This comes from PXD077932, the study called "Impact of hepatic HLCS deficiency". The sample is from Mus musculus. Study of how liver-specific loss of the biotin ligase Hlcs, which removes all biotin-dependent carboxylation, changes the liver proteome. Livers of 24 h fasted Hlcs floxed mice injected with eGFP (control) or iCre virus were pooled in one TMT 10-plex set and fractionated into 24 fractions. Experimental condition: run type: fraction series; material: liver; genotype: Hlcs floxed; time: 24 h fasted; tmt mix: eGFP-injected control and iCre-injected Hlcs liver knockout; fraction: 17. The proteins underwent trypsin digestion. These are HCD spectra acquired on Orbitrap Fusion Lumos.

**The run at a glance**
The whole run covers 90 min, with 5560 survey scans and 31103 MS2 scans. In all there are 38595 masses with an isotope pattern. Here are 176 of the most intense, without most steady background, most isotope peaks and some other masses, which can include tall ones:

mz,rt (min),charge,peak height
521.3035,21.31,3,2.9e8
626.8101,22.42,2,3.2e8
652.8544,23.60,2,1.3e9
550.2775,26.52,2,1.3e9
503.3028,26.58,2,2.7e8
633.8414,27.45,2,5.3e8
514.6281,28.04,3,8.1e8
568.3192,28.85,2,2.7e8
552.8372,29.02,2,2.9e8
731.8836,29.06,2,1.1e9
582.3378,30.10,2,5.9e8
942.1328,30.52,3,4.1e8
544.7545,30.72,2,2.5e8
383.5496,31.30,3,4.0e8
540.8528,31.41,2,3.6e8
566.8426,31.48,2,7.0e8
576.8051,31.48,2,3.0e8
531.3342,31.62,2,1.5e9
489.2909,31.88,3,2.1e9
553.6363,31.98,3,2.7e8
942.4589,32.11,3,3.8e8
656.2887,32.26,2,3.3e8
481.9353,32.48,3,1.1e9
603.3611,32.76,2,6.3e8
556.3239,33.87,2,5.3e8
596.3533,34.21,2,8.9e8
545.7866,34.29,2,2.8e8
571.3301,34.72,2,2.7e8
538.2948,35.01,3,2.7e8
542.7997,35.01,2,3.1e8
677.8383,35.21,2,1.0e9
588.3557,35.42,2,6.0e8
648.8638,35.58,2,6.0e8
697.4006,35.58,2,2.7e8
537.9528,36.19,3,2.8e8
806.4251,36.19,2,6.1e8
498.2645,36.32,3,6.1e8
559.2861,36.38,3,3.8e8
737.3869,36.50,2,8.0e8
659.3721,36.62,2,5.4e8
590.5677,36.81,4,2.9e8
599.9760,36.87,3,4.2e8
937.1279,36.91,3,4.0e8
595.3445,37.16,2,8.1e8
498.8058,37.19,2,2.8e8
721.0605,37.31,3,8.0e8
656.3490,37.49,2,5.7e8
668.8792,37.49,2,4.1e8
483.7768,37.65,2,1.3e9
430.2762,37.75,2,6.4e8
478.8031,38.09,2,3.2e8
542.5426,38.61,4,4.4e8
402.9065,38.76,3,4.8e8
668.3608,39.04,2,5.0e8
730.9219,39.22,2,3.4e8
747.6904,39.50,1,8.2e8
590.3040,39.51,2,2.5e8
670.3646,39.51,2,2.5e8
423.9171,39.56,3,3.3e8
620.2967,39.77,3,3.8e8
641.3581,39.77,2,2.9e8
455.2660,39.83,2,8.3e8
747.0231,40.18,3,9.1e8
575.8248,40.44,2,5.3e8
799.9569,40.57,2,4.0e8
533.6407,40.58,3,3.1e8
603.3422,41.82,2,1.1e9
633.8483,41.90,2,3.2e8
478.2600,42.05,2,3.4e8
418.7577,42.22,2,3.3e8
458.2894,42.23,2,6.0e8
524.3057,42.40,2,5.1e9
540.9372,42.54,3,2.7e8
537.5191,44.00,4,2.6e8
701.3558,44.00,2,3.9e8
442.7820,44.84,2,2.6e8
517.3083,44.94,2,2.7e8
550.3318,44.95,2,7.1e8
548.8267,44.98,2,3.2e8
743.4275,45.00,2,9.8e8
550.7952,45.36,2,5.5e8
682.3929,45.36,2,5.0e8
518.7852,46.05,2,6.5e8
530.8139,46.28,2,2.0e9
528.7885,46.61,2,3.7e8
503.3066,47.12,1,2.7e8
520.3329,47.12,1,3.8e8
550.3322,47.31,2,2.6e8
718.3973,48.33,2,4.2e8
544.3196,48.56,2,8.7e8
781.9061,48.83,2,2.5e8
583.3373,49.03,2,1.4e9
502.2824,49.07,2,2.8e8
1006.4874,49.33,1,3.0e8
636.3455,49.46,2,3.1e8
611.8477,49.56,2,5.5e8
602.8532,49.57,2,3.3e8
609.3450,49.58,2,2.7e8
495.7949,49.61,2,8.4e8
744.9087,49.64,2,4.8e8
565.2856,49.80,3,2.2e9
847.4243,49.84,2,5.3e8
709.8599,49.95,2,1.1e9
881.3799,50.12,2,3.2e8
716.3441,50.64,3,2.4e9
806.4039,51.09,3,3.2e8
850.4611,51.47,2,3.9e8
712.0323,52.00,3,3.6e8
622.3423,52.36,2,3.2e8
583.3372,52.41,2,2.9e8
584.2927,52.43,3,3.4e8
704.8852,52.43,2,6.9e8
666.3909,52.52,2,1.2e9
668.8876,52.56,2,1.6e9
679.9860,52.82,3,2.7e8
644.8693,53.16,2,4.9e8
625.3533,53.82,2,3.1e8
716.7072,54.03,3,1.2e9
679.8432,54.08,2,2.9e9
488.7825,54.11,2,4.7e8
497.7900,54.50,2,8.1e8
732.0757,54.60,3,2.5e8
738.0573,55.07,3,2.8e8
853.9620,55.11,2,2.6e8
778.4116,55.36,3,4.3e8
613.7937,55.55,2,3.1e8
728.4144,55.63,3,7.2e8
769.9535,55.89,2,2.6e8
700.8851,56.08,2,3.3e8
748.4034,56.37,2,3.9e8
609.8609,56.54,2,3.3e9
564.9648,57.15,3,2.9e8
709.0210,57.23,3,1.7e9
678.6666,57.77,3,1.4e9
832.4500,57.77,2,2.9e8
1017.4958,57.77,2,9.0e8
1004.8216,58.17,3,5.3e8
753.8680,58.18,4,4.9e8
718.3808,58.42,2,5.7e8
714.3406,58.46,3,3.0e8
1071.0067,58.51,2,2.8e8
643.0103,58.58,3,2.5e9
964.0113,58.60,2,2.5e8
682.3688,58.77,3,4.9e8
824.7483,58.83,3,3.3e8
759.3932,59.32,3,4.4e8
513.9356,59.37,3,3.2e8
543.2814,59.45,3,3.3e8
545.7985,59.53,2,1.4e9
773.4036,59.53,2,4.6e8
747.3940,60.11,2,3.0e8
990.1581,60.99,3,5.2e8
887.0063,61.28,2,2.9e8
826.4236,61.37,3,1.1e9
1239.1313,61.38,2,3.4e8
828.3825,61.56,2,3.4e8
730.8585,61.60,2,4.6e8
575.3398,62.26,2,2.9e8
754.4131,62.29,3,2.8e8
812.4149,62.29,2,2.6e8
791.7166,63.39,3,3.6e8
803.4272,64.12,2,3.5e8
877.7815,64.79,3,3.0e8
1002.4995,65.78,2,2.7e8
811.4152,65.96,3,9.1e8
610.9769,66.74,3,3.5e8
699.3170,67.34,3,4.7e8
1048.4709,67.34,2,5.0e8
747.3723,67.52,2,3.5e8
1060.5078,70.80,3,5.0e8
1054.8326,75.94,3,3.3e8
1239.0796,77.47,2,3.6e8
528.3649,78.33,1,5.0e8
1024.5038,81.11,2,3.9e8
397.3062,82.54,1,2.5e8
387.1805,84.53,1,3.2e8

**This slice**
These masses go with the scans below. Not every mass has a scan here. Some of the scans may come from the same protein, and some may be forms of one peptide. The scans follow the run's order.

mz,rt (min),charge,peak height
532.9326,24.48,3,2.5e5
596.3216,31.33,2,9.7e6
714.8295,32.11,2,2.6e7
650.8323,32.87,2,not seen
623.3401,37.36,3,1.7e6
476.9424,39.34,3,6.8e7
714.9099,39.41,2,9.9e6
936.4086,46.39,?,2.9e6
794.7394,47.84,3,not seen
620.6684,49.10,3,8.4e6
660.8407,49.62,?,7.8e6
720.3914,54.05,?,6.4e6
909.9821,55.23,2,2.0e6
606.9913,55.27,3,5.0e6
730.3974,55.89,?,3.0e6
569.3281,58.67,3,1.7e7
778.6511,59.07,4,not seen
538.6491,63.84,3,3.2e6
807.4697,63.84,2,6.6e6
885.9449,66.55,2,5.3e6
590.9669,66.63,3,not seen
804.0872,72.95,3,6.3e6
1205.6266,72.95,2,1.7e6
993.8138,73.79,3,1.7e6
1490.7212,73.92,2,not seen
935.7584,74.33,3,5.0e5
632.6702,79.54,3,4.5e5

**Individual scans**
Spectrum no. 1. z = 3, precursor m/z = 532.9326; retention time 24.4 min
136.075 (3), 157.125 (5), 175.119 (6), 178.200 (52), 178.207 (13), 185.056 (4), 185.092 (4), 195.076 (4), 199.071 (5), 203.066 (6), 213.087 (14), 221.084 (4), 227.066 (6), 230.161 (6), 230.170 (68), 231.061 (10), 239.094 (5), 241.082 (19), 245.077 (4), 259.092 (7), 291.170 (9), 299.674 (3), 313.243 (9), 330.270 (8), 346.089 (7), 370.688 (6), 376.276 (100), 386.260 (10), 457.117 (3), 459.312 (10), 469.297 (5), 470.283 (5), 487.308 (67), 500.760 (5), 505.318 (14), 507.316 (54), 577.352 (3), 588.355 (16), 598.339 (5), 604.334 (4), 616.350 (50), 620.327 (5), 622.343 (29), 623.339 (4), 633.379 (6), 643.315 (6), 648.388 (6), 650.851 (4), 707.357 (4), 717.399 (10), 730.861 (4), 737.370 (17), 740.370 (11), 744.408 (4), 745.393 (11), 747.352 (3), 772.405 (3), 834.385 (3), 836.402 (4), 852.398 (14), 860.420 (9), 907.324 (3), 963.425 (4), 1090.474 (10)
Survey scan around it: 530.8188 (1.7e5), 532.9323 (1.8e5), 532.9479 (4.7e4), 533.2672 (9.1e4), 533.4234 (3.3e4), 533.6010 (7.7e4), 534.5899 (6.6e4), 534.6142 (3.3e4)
Peak labels: 376.276 -> y1 | 230.170 -> intact tag | 487.308 -> b2 | 507.316 -> y2 | 616.350 -> b3 | 622.343 -> y3 | 241.082 -> internal EE-H2O | 737.370 -> y4 | 588.355 -> a3 | 852.398 -> y5 | 745.393 -> b4 | 459.312 -> a2 | 1090.474 -> b7 | 231.061 -> internal DD | 717.399 -> a4 | 860.420 -> b5 | 330.270 -> a1 | 259.092 -> internal EE | 346.089 -> internal DDD | 203.066 -> internal DD-CO | 227.066 -> internal ED-H2O | 469.297 -> b2-H2O | 598.339 -> b3-H2O | 470.283 -> b2-NH3 | 604.334 -> y3-H2O | 963.425 -> y6-H2O | 245.077 -> internal ED | 834.385 -> y5-H2O | 299.674 -> b3-H2O^2+
Best match: K[+229.1629]EEEDDDMK[+229.1629]
P(correct): 0.60
Other candidates: [+229.1629]-KEEEDDDMK[+229.1629] (0.35)
Too few site-determining ions to place the modification firmly.

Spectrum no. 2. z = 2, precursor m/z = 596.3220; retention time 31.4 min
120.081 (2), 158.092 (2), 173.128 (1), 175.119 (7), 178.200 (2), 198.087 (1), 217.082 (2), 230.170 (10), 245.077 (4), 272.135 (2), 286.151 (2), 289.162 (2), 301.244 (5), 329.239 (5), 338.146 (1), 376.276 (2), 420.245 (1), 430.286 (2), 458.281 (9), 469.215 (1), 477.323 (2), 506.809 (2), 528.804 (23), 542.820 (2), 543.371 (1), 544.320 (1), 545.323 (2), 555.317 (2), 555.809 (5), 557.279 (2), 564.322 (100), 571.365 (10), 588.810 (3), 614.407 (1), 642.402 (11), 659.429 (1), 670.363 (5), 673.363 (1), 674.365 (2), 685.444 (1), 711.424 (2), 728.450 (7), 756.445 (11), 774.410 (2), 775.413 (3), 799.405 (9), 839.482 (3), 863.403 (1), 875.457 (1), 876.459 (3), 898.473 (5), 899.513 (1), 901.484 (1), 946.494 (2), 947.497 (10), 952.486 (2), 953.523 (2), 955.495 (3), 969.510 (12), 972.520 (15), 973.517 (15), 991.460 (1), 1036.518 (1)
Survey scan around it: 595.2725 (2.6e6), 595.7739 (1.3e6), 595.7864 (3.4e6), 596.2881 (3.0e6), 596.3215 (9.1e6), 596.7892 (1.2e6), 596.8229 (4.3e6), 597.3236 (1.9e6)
Peak labels: 564.322 -> prec-CH4SO^2+ | 642.402 -> b4 | 756.445 -> b5 | 230.170 -> intact tag | 571.365 -> b3 | 799.405 -> y7-CH4SO | 458.281 -> b2 | 175.119 -> y1 | 728.450 -> a5 | 670.363 -> y6-CH4SO | 329.239 -> b1 | 301.244 -> a1 | 839.482 -> b6-CH4SO | 557.279 -> y5-CH4SO | 289.162 -> y2 | 272.135 -> y2-NH3 | 953.523 -> b7-CH4SO | 158.092 -> y1-NH3 | 430.286 -> a2 | 543.371 -> a3 | 863.403 -> y7 | 614.407 -> a4
Best match: [+229.1629]-VELANM[+15.9949]NR
P(correct): 0.99
Other candidates: none

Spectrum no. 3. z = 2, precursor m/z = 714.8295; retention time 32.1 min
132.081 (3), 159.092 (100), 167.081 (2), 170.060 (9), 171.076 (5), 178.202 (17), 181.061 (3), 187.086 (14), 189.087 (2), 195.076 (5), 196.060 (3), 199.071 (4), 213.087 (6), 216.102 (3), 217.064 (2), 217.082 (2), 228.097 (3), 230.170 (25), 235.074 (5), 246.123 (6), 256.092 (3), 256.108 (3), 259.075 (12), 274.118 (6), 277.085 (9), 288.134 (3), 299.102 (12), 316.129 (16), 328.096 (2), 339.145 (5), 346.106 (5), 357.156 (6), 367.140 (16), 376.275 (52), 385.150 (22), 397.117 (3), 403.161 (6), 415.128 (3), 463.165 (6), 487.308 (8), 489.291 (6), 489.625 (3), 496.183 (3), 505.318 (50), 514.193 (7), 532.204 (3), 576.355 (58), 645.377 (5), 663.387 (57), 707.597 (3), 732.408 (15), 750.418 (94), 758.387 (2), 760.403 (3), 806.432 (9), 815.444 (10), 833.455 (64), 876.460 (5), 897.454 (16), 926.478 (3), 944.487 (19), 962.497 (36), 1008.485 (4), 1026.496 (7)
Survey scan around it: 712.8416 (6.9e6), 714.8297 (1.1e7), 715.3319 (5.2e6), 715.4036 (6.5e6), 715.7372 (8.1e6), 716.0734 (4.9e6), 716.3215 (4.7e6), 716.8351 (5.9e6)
Peak labels: 159.092 -> imm. W | 750.418 -> y5 | 833.455 -> y6-CH4SO | 576.355 -> y3 | 663.387 -> y4 | 376.275 -> y1 | 505.318 -> y2 | 962.497 -> y7-CH4SO | 230.170 -> intact tag | 385.150 -> b3-H2O | 897.454 -> y6 | 316.129 -> internal WE | 732.408 -> y5-H2O | 259.075 -> internal EM[+15.9949]-H2O | 277.085 -> internal EM[+15.9949] | 487.308 -> y2-H2O | 1026.496 -> y7 | 514.193 -> b4-H2O | 463.165 -> internal WEM[+15.9949] | 403.161 -> b3 | 274.118 -> internal SW | 246.123 -> internal SW-CO | 235.074 -> internal M[+15.9949]S | 645.377 -> y4-H2O | 1008.485 -> y7-H2O | 199.071 -> b2-H2O | 256.108 -> internal SW-H2O | 288.134 -> internal WE-CO | 532.204 -> b4 | 217.064 -> internal M[+15.9949]S-H2O | 217.082 -> b2 | 189.087 -> a2
Best match: ESWEM[+15.9949]SSAEK[+229.1629]
P(correct): 0.99
Other candidates: none

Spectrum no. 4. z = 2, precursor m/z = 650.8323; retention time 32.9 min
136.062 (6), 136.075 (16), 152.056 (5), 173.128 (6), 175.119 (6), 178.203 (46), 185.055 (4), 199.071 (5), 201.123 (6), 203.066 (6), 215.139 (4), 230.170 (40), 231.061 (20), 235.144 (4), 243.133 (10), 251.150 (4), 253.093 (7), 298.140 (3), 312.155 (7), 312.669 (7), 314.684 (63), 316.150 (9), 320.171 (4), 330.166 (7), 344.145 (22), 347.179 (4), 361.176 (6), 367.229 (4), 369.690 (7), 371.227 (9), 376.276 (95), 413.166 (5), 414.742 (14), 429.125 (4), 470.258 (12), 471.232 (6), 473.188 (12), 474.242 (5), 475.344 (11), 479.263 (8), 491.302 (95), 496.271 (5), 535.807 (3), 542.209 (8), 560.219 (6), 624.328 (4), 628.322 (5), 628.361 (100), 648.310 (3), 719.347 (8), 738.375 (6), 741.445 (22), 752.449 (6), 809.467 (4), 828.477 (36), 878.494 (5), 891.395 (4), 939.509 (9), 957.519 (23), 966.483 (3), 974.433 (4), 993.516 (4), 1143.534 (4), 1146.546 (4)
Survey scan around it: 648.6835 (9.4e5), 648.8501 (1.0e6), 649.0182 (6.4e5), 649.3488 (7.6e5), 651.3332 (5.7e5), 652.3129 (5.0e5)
Peak labels: 628.361 -> y3 | 491.302 -> y2 | 376.276 -> y1 | 230.170 -> intact tag | 828.477 -> y5 | 957.519 -> y6 | 741.445 -> y4 | 344.145 -> b3 | 231.061 -> b2 | 414.742 -> y5^2+ | 470.258 -> y6-H2O^2+ | 473.188 -> b4 | 243.133 -> internal IE | 316.150 -> a3 | 939.509 -> y6-H2O | 371.227 -> y4^2+ | 479.263 -> y6^2+ | 542.209 -> b5-H2O | 312.155 -> internal IES-H2O | 330.166 -> internal IES | 253.093 -> internal HD | 173.128 -> internal SL-CO | 201.123 -> internal SL | 560.219 -> b5 | 203.066 -> a2 | 251.150 -> internal LH | 215.139 -> internal IE-CO | 535.807 -> y7^2+
Best match: DDIESLHDK[+229.1629]
P(correct): 0.99
Other candidates: none

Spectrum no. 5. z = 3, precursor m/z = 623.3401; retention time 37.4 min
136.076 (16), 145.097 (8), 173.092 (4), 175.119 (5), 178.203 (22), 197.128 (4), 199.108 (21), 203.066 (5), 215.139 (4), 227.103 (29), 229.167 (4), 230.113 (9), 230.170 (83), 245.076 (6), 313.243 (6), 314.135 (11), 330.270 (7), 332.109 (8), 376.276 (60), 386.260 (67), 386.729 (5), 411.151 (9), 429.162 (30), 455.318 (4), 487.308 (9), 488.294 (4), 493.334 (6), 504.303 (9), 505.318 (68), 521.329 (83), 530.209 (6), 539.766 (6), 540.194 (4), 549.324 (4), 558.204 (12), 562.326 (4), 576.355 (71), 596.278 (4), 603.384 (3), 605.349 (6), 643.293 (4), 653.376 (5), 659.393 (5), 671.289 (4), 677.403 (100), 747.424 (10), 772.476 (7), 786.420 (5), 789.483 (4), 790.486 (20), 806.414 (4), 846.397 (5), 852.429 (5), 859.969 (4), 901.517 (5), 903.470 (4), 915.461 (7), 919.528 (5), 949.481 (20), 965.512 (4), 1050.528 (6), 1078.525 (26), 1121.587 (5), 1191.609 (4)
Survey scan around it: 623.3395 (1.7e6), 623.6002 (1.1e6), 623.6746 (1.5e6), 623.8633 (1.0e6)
Peak labels: 677.403 -> y4 | 521.329 -> b2 | 230.170 -> intact tag | 576.355 -> y3 | 505.318 -> y2 | 376.276 -> y1 | 429.162 -> internal PESD | 227.103 -> internal PE | 1078.525 -> b7 | 199.108 -> internal PE-CO | 949.481 -> b6 | 790.486 -> y5 | 136.076 -> imm. Y | 558.204 -> internal PESDE | 314.135 -> internal PES | 747.424 -> b4 | 504.303 -> b2-NH3 | 487.308 -> y2-H2O | 145.097 -> internal TA-CO | 332.109 -> internal ESD | 772.476 -> y5-H2O | 539.766 -> b7^2+ | 1050.528 -> a7 | 245.076 -> internal DE | 493.334 -> a2 | 659.393 -> y4-H2O | 919.528 -> y6 | 203.066 -> internal SD | 901.517 -> y6-H2O | 1121.587 -> y8 | 173.092 -> internal TA | 215.139 -> internal LT | 488.294 -> y2-NH3 | 1191.609 -> b8 | 197.128 -> internal LT-H2O | 455.318 -> internal K[+229.1629]P | 671.289 -> internal PESDEL
Best match: YK[+229.1629]PESDELTAEK[+229.1629]
P(correct): 0.99
Other candidates: none

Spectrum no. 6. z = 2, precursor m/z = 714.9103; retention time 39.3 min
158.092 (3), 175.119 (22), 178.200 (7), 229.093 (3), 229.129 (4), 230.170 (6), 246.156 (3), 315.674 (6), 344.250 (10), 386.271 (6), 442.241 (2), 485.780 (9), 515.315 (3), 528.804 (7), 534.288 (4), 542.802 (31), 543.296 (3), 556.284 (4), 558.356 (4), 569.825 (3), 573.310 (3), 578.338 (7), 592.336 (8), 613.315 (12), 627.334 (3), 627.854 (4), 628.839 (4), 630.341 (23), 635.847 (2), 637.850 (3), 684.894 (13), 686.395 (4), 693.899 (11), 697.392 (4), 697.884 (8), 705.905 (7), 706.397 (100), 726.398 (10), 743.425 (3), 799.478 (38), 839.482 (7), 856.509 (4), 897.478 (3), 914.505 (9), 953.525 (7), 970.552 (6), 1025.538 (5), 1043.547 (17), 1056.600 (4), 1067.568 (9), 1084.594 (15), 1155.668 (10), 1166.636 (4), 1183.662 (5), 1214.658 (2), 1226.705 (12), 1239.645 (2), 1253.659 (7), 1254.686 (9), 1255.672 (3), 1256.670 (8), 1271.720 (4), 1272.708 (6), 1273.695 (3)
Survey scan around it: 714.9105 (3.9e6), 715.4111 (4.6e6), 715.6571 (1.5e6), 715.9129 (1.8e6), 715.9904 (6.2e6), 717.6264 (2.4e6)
Peak labels: 706.397 -> prec-NH3^2+ | 799.478 -> y7 | 542.802 -> b7^2+ | 630.341 -> b3 | 175.119 -> y1 | 1043.547 -> y9 | 1084.594 -> b7 | 613.315 -> b3-NH3 | 1155.668 -> a8 | 726.398 -> b4-NH3 | 485.780 -> b6^2+ | 1067.568 -> b7-NH3 | 914.505 -> y8 | 592.336 -> b8^2+ | 953.525 -> b6-NH3 | 705.905 -> prec-H2O^2+ | 839.482 -> b5-NH3 | 970.552 -> b6 | 386.271 -> b1 | 230.170 -> intact tag | 1183.662 -> b8 | 1025.538 -> y9-H2O | 627.854 -> b9^2+ | 229.129 -> y2-NH3 | 856.509 -> b5 | 1056.600 -> a7 | 534.288 -> b7-NH3^2+ | 1166.636 -> b8-NH3 | 686.395 -> y6 | 556.284 -> y5-NH3 | 158.092 -> y1-NH3 | 897.478 -> y8-NH3 | 573.310 -> y5 | 246.156 -> y2 | 229.093 -> internal NN | 515.315 -> b2 | 743.425 -> b4 | 442.241 -> y4-NH3
Best match: [+229.1629]-REDLLNNVAR
P(correct): 0.99
Other candidates: none

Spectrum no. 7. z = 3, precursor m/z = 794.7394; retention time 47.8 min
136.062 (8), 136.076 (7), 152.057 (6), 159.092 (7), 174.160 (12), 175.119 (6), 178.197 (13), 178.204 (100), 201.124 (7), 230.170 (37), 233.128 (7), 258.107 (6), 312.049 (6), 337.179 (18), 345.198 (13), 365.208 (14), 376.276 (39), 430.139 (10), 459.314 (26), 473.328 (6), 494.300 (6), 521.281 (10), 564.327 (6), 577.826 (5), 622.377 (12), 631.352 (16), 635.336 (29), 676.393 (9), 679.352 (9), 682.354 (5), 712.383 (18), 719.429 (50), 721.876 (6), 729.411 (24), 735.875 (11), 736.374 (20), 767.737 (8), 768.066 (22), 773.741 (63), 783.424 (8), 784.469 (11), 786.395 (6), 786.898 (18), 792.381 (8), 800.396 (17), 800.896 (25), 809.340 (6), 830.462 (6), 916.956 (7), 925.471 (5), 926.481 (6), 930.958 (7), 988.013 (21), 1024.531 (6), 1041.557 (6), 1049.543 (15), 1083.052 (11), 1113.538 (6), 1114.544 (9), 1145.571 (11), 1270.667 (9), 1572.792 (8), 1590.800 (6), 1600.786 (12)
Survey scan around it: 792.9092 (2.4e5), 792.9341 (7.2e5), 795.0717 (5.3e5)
Peak labels: 719.429 -> y4-CH4SO | 376.276 -> y1 | 230.170 -> intact tag | 635.336 -> b9^2+ | 459.314 -> y2-CH4SO | 800.896 -> b12^2+ M+1 | 729.411 -> b4 | 736.374 -> b11^2+ M+1 | 712.383 -> b4-NH3 | 800.396 -> b12^2+ | 1049.543 -> y7-CH4SO | 365.208 -> b4^2+ | 345.198 -> b1 | 622.377 -> y3-CH4SO | 735.875 -> b11^2+ | 521.281 -> b7^2+ | 783.424 -> y4 | 136.076 -> imm. Y | 1024.531 -> b7-NH3 | 1113.538 -> y7 | 1041.557 -> b7 | 577.826 -> b8^2+
Best match: [+229.1629]-DLRDPSQIDSNEPYM[+15.9949]K[+229.1629]
P(correct): 0.95
Other candidates: none

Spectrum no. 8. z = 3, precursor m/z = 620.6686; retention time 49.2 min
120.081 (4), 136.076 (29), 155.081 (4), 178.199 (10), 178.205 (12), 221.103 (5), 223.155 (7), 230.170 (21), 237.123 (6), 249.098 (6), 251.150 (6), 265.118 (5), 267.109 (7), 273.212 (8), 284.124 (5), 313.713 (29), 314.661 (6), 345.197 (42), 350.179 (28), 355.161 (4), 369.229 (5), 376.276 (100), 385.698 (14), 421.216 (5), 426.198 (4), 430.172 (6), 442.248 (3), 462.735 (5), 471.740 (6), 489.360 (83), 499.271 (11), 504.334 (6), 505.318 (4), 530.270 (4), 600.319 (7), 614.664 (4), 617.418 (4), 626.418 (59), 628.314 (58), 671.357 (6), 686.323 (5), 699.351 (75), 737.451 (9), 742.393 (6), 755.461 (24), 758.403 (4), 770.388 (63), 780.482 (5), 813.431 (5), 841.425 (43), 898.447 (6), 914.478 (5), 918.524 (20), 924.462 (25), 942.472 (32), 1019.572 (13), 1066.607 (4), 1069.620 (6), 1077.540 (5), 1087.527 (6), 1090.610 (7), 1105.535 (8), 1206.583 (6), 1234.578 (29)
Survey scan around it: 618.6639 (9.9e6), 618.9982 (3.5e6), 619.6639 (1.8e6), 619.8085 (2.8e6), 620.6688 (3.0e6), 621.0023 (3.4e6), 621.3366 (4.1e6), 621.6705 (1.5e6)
Peak labels: 376.276 -> y1 | 489.360 -> y2 | 699.351 -> b5 | 770.388 -> b6 | 626.418 -> y3 | 628.314 -> b4 | 841.425 -> b7 | 345.197 -> b1 | 942.472 -> b8 | 136.076 -> imm. Y | 313.713 -> y3^2+ | 1234.578 -> b10 | 924.462 -> b8-H2O | 755.461 -> y4 | 230.170 -> intact tag | 918.524 -> y5 | 1019.572 -> y6 | 499.271 -> b3 | 737.451 -> y4-H2O | 1105.535 -> b9 | 1090.610 -> y7 | 267.109 -> internal EH | 600.319 -> a4 | 223.155 -> internal HI-CO | 249.098 -> internal EH-H2O | 237.123 -> internal TY-CO | 1087.527 -> b9-H2O | 251.150 -> internal HI | 742.393 -> a6 | 1206.583 -> a10 | 430.172 -> internal YEH | 671.357 -> a5 | 369.229 -> y4-H2O^2+ | 686.323 -> b11^2+ | 813.431 -> a7 | 284.124 -> internal PGE | 265.118 -> internal TY | 914.478 -> a8 | 1077.540 -> a9 | 758.403 -> y12^2+ | 355.161 -> internal PGEA | 426.198 -> internal PGEAA | 614.664 -> prec-H2O^3+ | 155.081 -> internal PG | 442.248 -> b2
Best match: [+229.1629]-DPGEAAATYEHIK[+229.1629]
P(correct): 0.99
Other candidates: none

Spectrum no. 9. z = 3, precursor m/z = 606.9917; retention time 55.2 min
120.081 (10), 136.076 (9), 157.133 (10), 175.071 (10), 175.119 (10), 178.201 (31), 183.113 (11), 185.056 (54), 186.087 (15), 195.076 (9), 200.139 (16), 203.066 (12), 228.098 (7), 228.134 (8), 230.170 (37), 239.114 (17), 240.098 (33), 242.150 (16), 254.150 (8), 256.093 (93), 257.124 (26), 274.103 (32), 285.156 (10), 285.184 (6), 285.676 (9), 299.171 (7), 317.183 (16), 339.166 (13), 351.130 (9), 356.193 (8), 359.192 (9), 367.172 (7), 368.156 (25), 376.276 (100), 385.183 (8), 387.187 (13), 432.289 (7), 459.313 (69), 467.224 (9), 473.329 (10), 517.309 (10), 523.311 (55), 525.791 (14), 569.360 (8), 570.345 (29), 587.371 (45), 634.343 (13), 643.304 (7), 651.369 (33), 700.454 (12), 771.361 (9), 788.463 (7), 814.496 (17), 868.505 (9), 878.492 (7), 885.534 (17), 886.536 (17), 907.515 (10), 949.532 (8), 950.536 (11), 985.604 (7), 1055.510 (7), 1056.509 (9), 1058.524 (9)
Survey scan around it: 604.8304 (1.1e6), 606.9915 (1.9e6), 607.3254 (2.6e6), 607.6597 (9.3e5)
Peak labels: 376.276 -> y1 | 256.093 -> b3-H2O | 459.313 -> y2-CH4SO | 523.311 -> y2 | 185.056 -> b2-H2O | 587.371 -> y3-CH4SO | 230.170 -> intact tag | 651.369 -> y3 | 274.103 -> b3 | 886.536 -> y6-CH4SO M+1 | 814.496 -> y5-CH4SO | 885.534 -> y6-CH4SO | 634.343 -> y3-NH3 | 387.187 -> b4 | 700.454 -> y4-CH4SO | 203.066 -> b2 | 175.071 -> a2 | 285.156 -> internal VAN | 359.192 -> a4 | 771.361 -> b7 | 1056.509 -> b10 M+1 | 385.183 -> internal QQQ | 949.532 -> y6 | 356.193 -> internal QQV | 643.304 -> b6 | 1055.510 -> b10 | 878.492 -> y5 | 299.171 -> internal QVA
Best match: DSAIQQQVANLQM[+15.9949]K[+229.1629]
P(correct): 0.99
Other candidates: none

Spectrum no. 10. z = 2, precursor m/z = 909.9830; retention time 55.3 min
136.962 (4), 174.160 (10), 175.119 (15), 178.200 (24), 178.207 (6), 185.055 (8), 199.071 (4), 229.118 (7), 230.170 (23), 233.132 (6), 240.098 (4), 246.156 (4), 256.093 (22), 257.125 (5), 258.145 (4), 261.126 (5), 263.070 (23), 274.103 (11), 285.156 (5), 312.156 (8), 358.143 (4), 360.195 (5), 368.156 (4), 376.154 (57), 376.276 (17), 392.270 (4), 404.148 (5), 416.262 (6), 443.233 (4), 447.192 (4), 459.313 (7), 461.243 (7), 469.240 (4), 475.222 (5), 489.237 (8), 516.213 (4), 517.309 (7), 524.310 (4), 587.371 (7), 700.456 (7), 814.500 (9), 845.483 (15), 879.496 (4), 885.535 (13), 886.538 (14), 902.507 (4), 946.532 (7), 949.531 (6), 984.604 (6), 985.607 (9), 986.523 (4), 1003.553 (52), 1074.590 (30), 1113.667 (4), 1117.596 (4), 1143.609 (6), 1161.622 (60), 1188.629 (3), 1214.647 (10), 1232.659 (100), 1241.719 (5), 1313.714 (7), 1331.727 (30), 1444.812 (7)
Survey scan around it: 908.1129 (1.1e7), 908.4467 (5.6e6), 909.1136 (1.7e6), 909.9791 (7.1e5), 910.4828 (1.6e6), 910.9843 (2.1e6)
Peak labels: 230.170 -> intact tag | 256.093 -> b3-H2O | 376.276 -> y1 | 886.538 -> y6-CH4SO M+1 | 885.535 -> y6-CH4SO | 274.103 -> b3 | 814.500 -> y5-CH4SO | 185.055 -> b2-H2O | 700.456 -> y4-CH4SO | 587.371 -> y3-CH4SO | 459.313 -> y2-CH4SO | 984.604 -> y7-CH4SO | 949.531 -> y6
Best match: DSAIQQQVANLQM[+15.9949]K[+229.1629]
P(correct): 0.25
Other candidates: none

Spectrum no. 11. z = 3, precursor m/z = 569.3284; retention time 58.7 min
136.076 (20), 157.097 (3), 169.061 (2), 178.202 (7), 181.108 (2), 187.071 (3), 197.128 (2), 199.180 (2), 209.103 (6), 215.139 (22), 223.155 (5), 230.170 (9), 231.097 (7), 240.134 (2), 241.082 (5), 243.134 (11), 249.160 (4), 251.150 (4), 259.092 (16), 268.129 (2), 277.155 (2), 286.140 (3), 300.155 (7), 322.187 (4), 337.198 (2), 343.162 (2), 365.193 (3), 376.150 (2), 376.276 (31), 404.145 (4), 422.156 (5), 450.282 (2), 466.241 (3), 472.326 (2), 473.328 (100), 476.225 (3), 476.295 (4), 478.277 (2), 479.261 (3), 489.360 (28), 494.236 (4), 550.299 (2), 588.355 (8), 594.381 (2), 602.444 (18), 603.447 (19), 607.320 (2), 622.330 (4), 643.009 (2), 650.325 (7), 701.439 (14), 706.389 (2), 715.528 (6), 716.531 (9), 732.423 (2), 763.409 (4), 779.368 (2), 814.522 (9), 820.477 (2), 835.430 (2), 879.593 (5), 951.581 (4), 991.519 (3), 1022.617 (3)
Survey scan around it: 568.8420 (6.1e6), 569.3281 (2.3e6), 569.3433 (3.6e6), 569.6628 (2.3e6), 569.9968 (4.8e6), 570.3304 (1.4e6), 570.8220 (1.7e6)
Peak labels: 473.328 -> y2 | 376.276 -> y1 | 215.139 -> a2 | 701.439 -> y4 | 243.134 -> b2 | 230.170 -> intact tag | 814.522 -> y5 | 588.355 -> y3 | 300.155 -> b3 | 209.103 -> internal AH | 223.155 -> internal HI-CO | 251.150 -> internal HI | 476.295 -> y6^2+ | 322.187 -> internal AHI | 951.581 -> y6 | 479.261 -> internal HIID | 1022.617 -> y7 | 286.140 -> internal EGV | 187.071 -> internal EG | 157.097 -> internal GV | 365.193 -> internal GVAH | 268.129 -> internal EGV-H2O | 343.162 -> internal GVEG | 169.061 -> internal EG-H2O | 732.423 -> y12^2+ | 181.108 -> internal AH-CO
Best match: LEGVEGVAHIIDPK[+229.1629]
P(correct): 0.99
Other candidates: none

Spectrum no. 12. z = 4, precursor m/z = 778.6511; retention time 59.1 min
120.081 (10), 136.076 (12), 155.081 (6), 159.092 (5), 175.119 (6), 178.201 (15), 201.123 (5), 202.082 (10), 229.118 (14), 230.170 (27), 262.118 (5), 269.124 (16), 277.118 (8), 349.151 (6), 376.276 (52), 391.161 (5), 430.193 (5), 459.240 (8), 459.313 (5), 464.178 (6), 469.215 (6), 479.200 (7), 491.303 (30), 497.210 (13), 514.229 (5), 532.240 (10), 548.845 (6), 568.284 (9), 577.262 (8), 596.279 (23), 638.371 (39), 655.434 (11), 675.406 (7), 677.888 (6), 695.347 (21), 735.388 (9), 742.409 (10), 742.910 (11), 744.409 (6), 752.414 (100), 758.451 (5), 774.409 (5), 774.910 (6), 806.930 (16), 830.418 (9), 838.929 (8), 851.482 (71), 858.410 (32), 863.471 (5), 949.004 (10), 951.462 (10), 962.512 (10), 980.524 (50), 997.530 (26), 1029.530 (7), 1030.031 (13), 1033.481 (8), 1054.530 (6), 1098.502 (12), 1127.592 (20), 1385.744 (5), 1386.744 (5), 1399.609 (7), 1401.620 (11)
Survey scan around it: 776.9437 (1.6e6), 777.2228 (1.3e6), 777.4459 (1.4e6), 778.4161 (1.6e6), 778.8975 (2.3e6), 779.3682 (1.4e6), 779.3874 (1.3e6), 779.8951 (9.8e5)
Peak labels: 376.276 -> y1 | 858.410 -> b8 | 230.170 -> intact tag | 997.530 -> y15-CH4SO^2+ | 596.279 -> b6 | 695.347 -> b7 | 1127.592 -> y17^2+ | 806.930 -> y11-CH4SO^2+ | 269.124 -> internal PGN | 1030.031 -> y15^2+ M+1 | 497.210 -> b5 | 136.076 -> imm. Y | 742.910 -> y10-CH4SO^2+ M+1 | 655.434 -> y4-CH4SO | 742.409 -> y10-CH4SO^2+ | 202.082 -> b2 | 568.284 -> a6 | 830.418 -> y11-NH3^2+ | 838.929 -> y11^2+ | 1029.530 -> y15^2+ | 479.200 -> b5-H2O | 1054.530 -> b10 | 774.910 -> y10^2+ M+1 | 469.215 -> a5 | 774.409 -> y10^2+ | 459.313 -> y2-CH4SO | 159.092 -> imm. W
Best match: SNASHVVYPVPGNLEEEEWVRPVM[+15.9949]K[+229.1629]
P(correct): 0.85
Other candidates: none

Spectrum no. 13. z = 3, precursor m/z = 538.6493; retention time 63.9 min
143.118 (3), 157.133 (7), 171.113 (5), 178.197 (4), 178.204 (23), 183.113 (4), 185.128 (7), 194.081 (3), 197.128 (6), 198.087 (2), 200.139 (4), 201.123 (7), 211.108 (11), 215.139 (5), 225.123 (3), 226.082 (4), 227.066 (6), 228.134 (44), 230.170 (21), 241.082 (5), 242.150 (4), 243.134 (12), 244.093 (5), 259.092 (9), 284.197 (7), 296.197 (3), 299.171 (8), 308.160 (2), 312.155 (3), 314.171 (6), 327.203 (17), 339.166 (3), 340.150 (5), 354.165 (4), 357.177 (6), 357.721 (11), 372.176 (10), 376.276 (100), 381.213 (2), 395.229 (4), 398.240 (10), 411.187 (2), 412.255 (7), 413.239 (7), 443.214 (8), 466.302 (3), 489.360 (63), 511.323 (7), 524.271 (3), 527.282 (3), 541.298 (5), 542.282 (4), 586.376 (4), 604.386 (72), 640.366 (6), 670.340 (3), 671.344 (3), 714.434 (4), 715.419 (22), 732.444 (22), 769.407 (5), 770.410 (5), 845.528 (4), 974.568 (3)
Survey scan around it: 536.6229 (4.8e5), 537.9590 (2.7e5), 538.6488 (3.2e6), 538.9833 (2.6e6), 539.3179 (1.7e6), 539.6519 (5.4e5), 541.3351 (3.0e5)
Peak labels: 376.276 -> y1 | 604.386 -> y3 | 489.360 -> y2 | 228.134 -> b2 | 732.444 -> y4 | 715.419 -> y4-NH3 | 230.170 -> intact tag | 327.203 -> b3 | 243.134 -> internal LE | 357.721 -> y4-H2O^2+ | 211.108 -> b2-NH3 | 372.176 -> internal LEE | 398.240 -> b4 | 259.092 -> internal EE | 299.171 -> internal QVA | 443.214 -> internal ALEE | 157.133 -> internal AL-CO | 413.239 -> internal VALE | 185.128 -> internal AL | 284.197 -> internal VAL | 412.255 -> internal QVAL | 511.323 -> b5 | 357.177 -> internal LQD | 314.171 -> internal ALE | 640.366 -> b6 | 241.082 -> internal EE-H2O | 215.139 -> internal LE-CO | 171.113 -> internal VA | 244.093 -> internal QD | 769.407 -> b7 | 845.528 -> y5 | 242.150 -> internal LQ | 354.165 -> internal LEE-H2O | 714.434 -> y4-H2O | 586.376 -> y3-H2O | 200.139 -> a2 | 974.568 -> y6 | 225.123 -> internal LE-H2O | 143.118 -> internal VA-CO | 381.213 -> b4-NH3
Best match: VQVALEELQDLK[+229.1629]
P(correct): 0.99
Other candidates: none

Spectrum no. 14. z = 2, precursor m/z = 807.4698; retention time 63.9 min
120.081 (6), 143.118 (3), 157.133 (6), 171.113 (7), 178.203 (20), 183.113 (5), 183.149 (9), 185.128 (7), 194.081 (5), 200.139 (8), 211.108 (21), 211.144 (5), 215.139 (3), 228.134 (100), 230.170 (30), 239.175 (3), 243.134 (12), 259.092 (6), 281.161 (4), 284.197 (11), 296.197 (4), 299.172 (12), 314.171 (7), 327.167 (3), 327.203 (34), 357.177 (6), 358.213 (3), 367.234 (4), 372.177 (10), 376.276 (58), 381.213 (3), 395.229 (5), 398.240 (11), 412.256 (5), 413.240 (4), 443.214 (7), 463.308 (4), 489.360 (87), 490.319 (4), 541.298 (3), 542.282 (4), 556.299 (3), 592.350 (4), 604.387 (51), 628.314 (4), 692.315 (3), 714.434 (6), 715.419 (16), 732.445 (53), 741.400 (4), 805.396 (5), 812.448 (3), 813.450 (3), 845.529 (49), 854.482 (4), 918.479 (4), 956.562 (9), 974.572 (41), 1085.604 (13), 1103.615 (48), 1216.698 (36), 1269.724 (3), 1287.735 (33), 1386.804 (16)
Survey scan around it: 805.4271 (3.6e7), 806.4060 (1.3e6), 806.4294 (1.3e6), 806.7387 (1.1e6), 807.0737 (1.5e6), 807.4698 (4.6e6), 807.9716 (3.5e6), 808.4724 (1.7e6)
Same neutral mass as scan 13, in a different charge state and at about the same time. Recurring here: scan 13's b3, b4, y1, y2, y3, y4, y5 and y6.
Peak labels: 228.134 -> b2 | 489.360 -> y2 | 376.276 -> y1 | 732.445 -> y4 | 604.387 -> y3 | 845.529 -> y5 | 1103.615 -> y7 | 974.572 -> y6 | 1216.698 -> y8 | 327.203 -> b3 | 1287.735 -> y9 | 230.170 -> intact tag | 211.108 -> b2-NH3 | 715.419 -> y4-NH3 | 1386.804 -> y10 | 1085.604 -> y7-H2O | 299.172 -> internal QVA | 243.134 -> internal LE | 398.240 -> b4 | 284.197 -> internal VAL | 372.177 -> internal LEE | 956.562 -> y6-H2O | 200.139 -> a2 | 443.214 -> internal ALEE | 314.171 -> internal ALE | 185.128 -> internal AL | 171.113 -> internal VA | 157.133 -> internal AL-CO | 357.177 -> internal LQD | 259.092 -> internal EE | 714.434 -> y4-H2O | 412.256 -> internal QVAL | 413.240 -> internal VALE | 1269.724 -> y9-H2O | 381.213 -> b4-NH3 | 215.139 -> internal LE-CO | 143.118 -> internal VA-CO
Best match: VQVALEELQDLK[+229.1629]
P(correct): 0.99
Other candidates: none

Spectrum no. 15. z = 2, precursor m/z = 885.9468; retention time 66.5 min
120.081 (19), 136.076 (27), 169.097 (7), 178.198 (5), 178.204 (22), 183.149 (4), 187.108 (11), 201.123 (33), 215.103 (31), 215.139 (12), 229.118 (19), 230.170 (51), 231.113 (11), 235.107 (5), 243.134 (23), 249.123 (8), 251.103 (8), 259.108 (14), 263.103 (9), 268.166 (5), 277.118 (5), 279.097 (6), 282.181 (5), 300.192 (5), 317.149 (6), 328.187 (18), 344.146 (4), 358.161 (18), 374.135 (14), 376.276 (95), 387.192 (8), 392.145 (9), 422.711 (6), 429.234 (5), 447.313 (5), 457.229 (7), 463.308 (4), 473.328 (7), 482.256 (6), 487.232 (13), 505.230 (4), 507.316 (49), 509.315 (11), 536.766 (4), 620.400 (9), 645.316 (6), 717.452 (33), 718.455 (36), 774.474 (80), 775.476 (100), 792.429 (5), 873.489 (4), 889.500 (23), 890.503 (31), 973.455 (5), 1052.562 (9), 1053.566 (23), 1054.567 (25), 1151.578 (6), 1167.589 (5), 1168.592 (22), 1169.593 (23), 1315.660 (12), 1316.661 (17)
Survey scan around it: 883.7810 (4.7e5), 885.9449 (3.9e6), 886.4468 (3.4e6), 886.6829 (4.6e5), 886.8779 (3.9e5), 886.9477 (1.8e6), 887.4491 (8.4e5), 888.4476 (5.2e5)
Peak labels: 376.276 -> y1 | 774.474 -> y5 | 230.170 -> intact tag | 507.316 -> y2 | 717.452 -> y4 | 215.103 -> b2 | 136.076 -> imm. Y | 889.500 -> y6 | 120.081 -> imm. F | 358.161 -> internal DIE | 328.187 -> b3 | 374.135 -> internal EFD-H2O | 187.108 -> a2 | 1052.562 -> y7 | 620.400 -> y3 | 392.145 -> internal EFD | 457.229 -> b4 | 300.192 -> a3 | 429.234 -> a4 | 1167.589 -> y8 | 268.166 -> internal GPL | 505.230 -> internal DIEF
Best match: VDIEFDYDGPLMK[+229.1629]
P(correct): 0.99
Other candidates: none

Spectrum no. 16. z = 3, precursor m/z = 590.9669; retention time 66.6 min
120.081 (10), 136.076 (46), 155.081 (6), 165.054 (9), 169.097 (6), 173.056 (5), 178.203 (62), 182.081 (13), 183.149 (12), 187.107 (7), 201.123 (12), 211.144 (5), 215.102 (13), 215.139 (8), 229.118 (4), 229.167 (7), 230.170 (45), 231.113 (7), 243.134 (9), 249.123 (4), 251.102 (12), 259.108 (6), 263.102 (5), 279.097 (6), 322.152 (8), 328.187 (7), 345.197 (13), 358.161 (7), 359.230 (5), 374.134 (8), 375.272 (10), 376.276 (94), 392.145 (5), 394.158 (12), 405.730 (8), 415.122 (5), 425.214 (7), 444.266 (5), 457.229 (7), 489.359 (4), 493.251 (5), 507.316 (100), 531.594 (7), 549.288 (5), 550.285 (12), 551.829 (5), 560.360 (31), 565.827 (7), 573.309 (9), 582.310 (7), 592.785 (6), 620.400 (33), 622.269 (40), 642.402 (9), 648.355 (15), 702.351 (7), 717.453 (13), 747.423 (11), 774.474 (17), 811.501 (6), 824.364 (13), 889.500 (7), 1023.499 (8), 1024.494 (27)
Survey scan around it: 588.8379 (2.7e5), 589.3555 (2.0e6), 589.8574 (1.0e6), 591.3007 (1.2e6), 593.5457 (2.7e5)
The same neutral mass as scan 15, at another charge and at about the same time. Shared peaks include scan 15's b3, b4, y1, y2, y3, y4, y5 and y6.
Peak labels: 507.316 -> y2 | 376.276 -> y1 | 136.076 -> imm. Y | 230.170 -> intact tag | 620.400 -> y3 | 774.474 -> y5 | 215.102 -> b2 | 717.453 -> y4 | 120.081 -> imm. F | 374.134 -> internal EFD-H2O | 328.187 -> b3 | 889.500 -> y6 | 358.161 -> internal DIE | 457.229 -> b4 | 187.107 -> a2 | 359.230 -> y4^2+ | 392.145 -> internal EFD
Best match: VDIEFDYDGPLMK[+229.1629]
P(correct): 0.99
Other candidates: none

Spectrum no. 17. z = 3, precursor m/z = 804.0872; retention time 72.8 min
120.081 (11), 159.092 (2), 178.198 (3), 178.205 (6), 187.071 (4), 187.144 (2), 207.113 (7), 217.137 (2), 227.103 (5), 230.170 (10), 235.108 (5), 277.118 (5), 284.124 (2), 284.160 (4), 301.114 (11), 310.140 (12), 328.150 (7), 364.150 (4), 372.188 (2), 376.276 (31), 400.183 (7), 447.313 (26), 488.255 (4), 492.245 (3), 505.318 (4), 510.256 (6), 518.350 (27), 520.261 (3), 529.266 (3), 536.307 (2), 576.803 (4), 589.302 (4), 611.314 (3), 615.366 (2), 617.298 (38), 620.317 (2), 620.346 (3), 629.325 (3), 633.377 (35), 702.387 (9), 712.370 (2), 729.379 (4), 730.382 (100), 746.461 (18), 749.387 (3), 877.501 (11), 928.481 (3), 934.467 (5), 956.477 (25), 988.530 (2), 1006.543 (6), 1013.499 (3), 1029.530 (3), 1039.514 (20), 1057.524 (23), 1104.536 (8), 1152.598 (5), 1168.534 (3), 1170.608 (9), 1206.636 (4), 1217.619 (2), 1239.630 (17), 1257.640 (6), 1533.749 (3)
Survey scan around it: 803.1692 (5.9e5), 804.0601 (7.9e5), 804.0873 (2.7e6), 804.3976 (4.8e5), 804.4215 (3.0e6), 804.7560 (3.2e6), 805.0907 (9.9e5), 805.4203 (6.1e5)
Peak labels: 730.382 -> b4 | 617.298 -> b3 | 633.377 -> y4 | 376.276 -> y1 | 518.350 -> y3 | 447.313 -> y2 | 956.477 -> b6 | 1057.524 -> b7 | 1039.514 -> b7-H2O | 746.461 -> y5 | 1239.630 -> b9-H2O | 310.140 -> internal PET-H2O | 877.501 -> y6 | 120.081 -> imm. F | 230.170 -> intact tag | 702.387 -> a4 | 1170.608 -> b8 | 207.113 -> internal SF-CO | 328.150 -> internal PET | 1006.543 -> y7 | 1257.640 -> b9 | 227.103 -> internal PE | 235.108 -> internal SF | 1152.598 -> b8-H2O | 277.118 -> internal FE | 488.255 -> b2 | 364.150 -> internal SFE | 187.071 -> internal DA | 589.302 -> a3 | 1029.530 -> a7 | 928.481 -> a6 | 1533.749 -> b11 | 712.370 -> b4-H2O | 988.530 -> y7-H2O | 615.366 -> y4-H2O
Best match: [+229.1629]-EEEIPETISFEMLDAAK[+229.1629]
P(correct): 0.99
Other candidates: none

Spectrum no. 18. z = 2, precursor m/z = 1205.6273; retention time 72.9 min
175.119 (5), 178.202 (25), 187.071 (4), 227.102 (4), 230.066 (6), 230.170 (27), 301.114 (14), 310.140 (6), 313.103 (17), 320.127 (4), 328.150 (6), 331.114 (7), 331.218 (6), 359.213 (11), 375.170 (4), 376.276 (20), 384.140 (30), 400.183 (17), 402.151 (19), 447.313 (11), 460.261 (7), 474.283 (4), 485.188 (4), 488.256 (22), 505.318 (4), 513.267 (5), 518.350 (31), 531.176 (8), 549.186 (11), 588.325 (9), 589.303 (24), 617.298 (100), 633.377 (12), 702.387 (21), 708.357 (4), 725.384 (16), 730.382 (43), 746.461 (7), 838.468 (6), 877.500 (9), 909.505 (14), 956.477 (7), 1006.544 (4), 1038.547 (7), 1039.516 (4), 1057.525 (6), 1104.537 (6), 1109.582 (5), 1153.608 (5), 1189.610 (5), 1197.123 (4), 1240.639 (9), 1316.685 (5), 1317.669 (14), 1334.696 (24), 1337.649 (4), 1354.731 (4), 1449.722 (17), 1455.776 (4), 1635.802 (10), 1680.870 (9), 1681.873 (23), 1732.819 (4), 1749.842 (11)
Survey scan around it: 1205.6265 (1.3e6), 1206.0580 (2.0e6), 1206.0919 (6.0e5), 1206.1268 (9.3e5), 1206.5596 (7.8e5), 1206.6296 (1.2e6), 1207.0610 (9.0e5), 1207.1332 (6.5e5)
The same neutral mass as scan 17, in a different charge state and at about the same time. The peaks in common include that scan's b7, y1, y2, y3, y4, y5, y6 and y7.
Peak labels: 617.298 -> b3 | 730.382 -> b4 | 518.350 -> y3 | 230.170 -> intact tag | 589.303 -> a3 | 488.256 -> b2 | 702.387 -> a4 | 376.276 -> y1 | 633.377 -> y4 | 359.213 -> b1 | 447.313 -> y2 | 1240.639 -> y9 | 1680.870 -> y13 | 877.500 -> y6 | 956.477 -> b6 | 460.261 -> a2 | 746.461 -> y5 | 331.218 -> a1 | 310.140 -> internal PET-H2O | 1057.525 -> b7 | 328.150 -> internal PET | 1153.608 -> y8 | 1006.544 -> y7 | 187.071 -> internal DA | 227.102 -> internal PE | 1039.516 -> b7-H2O | 1197.123 -> prec-NH3^2+
Best match: [+229.1629]-EEEIPETISFEMLDAAK[+229.1629]
P(correct): 0.99
Other candidates: none

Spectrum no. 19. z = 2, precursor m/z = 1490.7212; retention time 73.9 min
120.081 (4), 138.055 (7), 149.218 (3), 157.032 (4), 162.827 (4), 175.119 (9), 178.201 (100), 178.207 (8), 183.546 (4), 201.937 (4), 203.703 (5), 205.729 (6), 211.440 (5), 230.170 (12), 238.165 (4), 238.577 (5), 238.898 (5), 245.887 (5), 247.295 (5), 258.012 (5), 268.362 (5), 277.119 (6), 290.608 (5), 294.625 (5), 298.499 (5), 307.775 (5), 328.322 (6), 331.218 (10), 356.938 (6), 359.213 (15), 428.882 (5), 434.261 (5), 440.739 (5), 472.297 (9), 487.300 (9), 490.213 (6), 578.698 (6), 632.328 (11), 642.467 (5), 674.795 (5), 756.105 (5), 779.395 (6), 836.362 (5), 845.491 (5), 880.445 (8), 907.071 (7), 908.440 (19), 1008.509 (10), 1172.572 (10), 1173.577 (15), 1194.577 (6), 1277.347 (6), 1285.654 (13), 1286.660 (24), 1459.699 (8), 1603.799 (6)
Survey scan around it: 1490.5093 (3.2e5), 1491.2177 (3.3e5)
Peak labels: 1286.660 -> y11 M+1 | 908.440 -> b5 | 1173.577 -> y10 M+1 | 359.213 -> b1 | 1285.654 -> y11 | 230.170 -> intact tag | 632.328 -> b3 | 1172.572 -> y10 | 331.218 -> a1 | 472.297 -> b2 | 175.119 -> y1 | 487.300 -> y4 | 880.445 -> a5 | 779.395 -> b4 | 120.081 -> imm. F
Best match: [+229.1629]-ELC[+57.0215]FEVGEGESLDLPC[+57.0215]GLEEAIQR picked at isotope +1
P(correct): 0.90
Other candidates: none

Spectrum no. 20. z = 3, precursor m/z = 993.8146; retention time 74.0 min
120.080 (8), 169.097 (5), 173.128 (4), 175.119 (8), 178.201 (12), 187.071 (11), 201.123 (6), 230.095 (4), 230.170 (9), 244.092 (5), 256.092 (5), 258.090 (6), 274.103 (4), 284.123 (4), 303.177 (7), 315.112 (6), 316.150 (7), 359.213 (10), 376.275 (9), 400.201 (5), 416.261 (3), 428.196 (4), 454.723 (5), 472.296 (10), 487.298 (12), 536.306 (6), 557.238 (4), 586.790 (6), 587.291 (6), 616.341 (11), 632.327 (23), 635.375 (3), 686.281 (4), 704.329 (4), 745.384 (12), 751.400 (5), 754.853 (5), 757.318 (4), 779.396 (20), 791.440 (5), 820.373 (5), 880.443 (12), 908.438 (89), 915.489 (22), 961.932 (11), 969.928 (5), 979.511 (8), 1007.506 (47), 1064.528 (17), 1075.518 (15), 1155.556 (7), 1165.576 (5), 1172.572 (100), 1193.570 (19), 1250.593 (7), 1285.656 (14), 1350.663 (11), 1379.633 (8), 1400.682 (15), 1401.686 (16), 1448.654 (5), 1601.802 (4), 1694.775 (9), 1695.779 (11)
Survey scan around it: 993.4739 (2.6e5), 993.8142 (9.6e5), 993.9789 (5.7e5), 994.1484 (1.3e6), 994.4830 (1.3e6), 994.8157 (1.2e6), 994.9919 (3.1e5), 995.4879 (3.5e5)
Peak labels: 1172.572 -> y10 | 908.438 -> b5 | 1007.506 -> b6 | 632.327 -> b3 | 915.489 -> y8 | 779.396 -> b4 | 1193.570 -> b8 | 1064.528 -> b7 | 1401.686 -> y12 M+1 | 1075.518 -> y9 | 1400.682 -> y12 | 1285.656 -> y11 | 487.298 -> y4 | 880.443 -> a5 | 745.384 -> y6 | 1695.779 -> b13 M+1 | 616.341 -> y5 | 187.071 -> internal GE | 472.296 -> b2 | 359.213 -> b1 | 230.170 -> intact tag | 1694.775 -> b13 | 175.119 -> y1 | 979.511 -> a6 | 120.080 -> imm. F | 1379.633 -> b10 | 1250.593 -> b9 | 316.150 -> internal SLD | 303.177 -> y2 | 1155.556 -> y10-NH3 | 201.123 -> internal SL | 587.291 -> y10^2+ M+1 | 258.090 -> internal PC[+57.0215] | 315.112 -> internal PC[+57.0215]G | 586.790 -> y10^2+ | 751.400 -> a4 | 244.092 -> internal GEG | 1448.654 -> b11-H2O | 1165.576 -> a8 | 256.092 -> internal GES-H2O | 173.128 -> internal SL-CO | 428.196 -> internal LPC[+57.0215]G | 557.238 -> internal PC[+57.0215]GLE | 230.095 -> internal PC[+57.0215]-CO | 686.281 -> internal PC[+57.0215]GLEE | 274.103 -> internal GES | 416.261 -> y3
Best match: [+229.1629]-ELC[+57.0215]FEVGEGESLDLPC[+57.0215]GLEEAIQR
P(correct): 0.99
Other candidates: none

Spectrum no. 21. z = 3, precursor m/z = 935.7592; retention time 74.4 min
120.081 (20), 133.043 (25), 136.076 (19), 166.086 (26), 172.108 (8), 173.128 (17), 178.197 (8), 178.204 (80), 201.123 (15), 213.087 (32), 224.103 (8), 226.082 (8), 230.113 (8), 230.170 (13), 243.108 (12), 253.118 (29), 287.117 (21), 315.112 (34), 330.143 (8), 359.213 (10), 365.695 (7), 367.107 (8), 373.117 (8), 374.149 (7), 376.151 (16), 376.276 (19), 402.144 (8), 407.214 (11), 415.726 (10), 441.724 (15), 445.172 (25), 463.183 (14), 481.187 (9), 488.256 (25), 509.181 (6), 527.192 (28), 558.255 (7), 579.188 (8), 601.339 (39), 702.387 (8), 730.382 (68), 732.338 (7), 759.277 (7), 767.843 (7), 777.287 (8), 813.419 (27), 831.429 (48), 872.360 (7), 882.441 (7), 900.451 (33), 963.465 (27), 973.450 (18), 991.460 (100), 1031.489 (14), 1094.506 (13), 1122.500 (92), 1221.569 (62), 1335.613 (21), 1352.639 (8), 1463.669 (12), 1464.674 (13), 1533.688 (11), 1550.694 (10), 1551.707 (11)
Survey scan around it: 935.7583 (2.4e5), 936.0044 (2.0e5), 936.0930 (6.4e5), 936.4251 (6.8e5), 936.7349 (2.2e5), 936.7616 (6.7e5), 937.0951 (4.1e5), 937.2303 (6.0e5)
Peak labels: 991.460 -> b6 | 1122.500 -> b7 | 730.382 -> b4 | 1221.569 -> b8 | 831.429 -> b5 | 601.339 -> b3 | 315.112 -> internal PGC[+57.0215] | 213.087 -> internal PD | 253.118 -> y2 | 527.192 -> internal PGC[+57.0215]PD | 963.465 -> a6 | 813.419 -> b5-H2O | 166.086 -> y1 | 133.043 -> imm. C(cam) | 488.256 -> b2 | 1335.613 -> b9 | 120.081 -> imm. F | 136.076 -> imm. Y | 973.450 -> b6-H2O | 173.128 -> internal SI-CO | 376.151 -> internal PDY | 201.123 -> internal SI | 463.183 -> internal PDYS | 1464.674 -> b10 M+1 | 1094.506 -> a7 | 230.170 -> intact tag | 243.108 -> internal NQ | 1463.669 -> b10 | 1551.707 -> b11 M+1 | 1533.688 -> b11-NH3 | 1550.694 -> b11 | 359.213 -> b1 | 702.387 -> a4 | 373.117 -> internal C[+57.0215]PD | 330.143 -> internal NQS | 402.144 -> internal SPGC[+57.0215]
Best match: [+229.1629]-EELETC[+57.0215]MVNQSPGC[+57.0215]PDYSILSF
P(correct): 0.99
Other candidates: none

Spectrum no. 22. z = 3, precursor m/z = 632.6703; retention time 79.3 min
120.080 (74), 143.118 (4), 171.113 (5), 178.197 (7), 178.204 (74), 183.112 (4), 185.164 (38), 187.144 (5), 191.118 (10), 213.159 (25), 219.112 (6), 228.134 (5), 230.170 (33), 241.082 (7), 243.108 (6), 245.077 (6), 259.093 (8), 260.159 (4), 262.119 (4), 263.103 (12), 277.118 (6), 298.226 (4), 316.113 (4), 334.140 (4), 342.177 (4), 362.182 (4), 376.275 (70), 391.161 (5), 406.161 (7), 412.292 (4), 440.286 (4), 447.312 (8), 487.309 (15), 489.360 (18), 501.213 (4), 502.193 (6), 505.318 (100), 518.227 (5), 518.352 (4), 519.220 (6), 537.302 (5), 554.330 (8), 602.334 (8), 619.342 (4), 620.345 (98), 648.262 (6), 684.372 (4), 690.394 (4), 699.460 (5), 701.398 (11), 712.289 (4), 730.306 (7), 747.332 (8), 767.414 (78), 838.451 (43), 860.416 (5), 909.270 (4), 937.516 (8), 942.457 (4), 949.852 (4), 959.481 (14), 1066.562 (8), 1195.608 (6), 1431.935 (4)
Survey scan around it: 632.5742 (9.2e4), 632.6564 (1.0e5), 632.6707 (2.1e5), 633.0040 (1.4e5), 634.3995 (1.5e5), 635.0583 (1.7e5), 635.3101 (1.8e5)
Peak labels: 505.318 -> y2 | 620.345 -> y3 | 767.414 -> y4 | 120.080 -> imm. F | 376.275 -> y1 | 838.451 -> y5 | 185.164 -> a2 | 230.170 -> intact tag | 213.159 -> b2 | 487.309 -> y2-H2O | 959.481 -> b9 | 263.103 -> internal FD | 701.398 -> b7 | 191.118 -> internal AF-CO | 1066.562 -> y7 | 259.093 -> internal EE | 937.516 -> y6 | 554.330 -> b6 | 602.334 -> y3-H2O | 406.161 -> internal FEE | 241.082 -> internal EE-H2O | 245.077 -> internal DE | 243.108 -> internal GAN | 277.118 -> internal FE | 1195.608 -> y8 | 219.112 -> internal AF | 171.113 -> internal VA | 391.161 -> internal NFE | 228.134 -> internal VGA | 537.302 -> b6-NH3 | 143.118 -> internal VA-CO | 684.372 -> b7-NH3 | 440.286 -> b5 | 334.140 -> internal AFD | 262.119 -> internal NF | 942.457 -> b9-NH3 | 412.292 -> a5 | 342.177 -> internal VGAN
Best match: VLVGANFEEVAFDEK[+229.1629]
P(correct): 0.99
Other candidates: none

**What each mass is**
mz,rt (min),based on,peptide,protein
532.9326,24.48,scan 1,K[+229.1629]EEEDDDMK[+229.1629] (site uncertain),Chmp4b
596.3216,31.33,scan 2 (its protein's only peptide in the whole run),[+229.1629]-VELANM[+15.9949]NR,Uba5 (rests on one peptide)
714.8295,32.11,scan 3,ESWEM[+15.9949]SSAEK[+229.1629],Fkbp4
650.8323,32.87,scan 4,DDIESLHDK[+229.1629],Dync1h1
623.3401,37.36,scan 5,YK[+229.1629]PESDELTAEK[+229.1629],P4hb
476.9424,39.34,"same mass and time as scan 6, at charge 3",[+229.1629]-REDLLNNVAR,Abat
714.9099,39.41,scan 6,[+229.1629]-REDLLNNVAR,Abat
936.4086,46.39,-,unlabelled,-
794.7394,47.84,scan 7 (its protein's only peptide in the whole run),[+229.1629]-DLRDPSQIDSNEPYM[+15.9949]K[+229.1629],Eif3i (rests on one peptide)
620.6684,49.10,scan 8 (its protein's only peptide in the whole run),[+229.1629]-DPGEAAATYEHIK[+229.1629],Dhrs11 (rests on one peptide)
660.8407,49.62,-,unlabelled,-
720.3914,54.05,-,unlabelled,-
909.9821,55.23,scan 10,DSAIQQQVANLQM[+15.9949]K[+229.1629] (only a guess),"Dync1h1, if the peptide is right"
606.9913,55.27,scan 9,DSAIQQQVANLQM[+15.9949]K[+229.1629],Dync1h1
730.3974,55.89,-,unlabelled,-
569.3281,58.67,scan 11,LEGVEGVAHIIDPK[+229.1629],Dync1h1
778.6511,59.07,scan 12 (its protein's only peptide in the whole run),SNASHVVYPVPGNLEEEEWVRPVM[+15.9949]K[+229.1629],Smarcc2 (rests on one peptide)
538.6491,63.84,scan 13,VQVALEELQDLK[+229.1629],Dync1h1
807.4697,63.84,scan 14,VQVALEELQDLK[+229.1629],Dync1h1
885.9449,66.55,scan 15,VDIEFDYDGPLMK[+229.1629],Abat
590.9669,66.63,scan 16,VDIEFDYDGPLMK[+229.1629],Abat
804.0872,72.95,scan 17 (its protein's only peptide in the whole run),[+229.1629]-EEEIPETISFEMLDAAK[+229.1629],Fam162a (rests on one peptide)
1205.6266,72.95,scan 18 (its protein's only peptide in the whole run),[+229.1629]-EEEIPETISFEMLDAAK[+229.1629],Fam162a (rests on one peptide)
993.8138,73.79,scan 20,[+229.1629]-ELC[+57.0215]FEVGEGESLDLPC[+57.0215]GLEEAIQR,Fkbp4
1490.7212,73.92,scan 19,[+229.1629]-ELC[+57.0215]FEVGEGESLDLPC[+57.0215]GLEEAIQR picked at isotope +1,Fkbp4
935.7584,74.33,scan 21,[+229.1629]-EELETC[+57.0215]MVNQSPGC[+57.0215]PDYSILSF,Abat
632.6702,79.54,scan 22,VLVGANFEEVAFDEK[+229.1629],P4hb

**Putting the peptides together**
- Scans 3, 19 and 20: 2 peptides of Peptidyl-prolyl cis-trans isomerase FKBP4 (Fkbp4, P30416). These scans cover residues 187-210 and 257-266 of its 458 residues.
- Scans 4, 9, 11, 13 and 14: 4 peptides of Cytoplasmic dynein 1 heavy chain 1 (Dync1h1, Q9JHU4). These scans cover residues 612-620, 1227-1240, 1317-1328 and 2242-2255 of its 4644 residues. Scan 10 may belong here too.
- Scans 5 and 22: 2 peptides of Protein disulfide-isomerase (P4hb, P09103). These scans cover residues 329-340 and 373-387 of its 509 residues.
- Scans 6, 15, 16 and 21: 3 peptides of 4-aminobutyrate aminotransferase, mitochondrial (Abat, P61922). These scans cover residues 35-47, 192-213 and 401-410 of its 500 residues.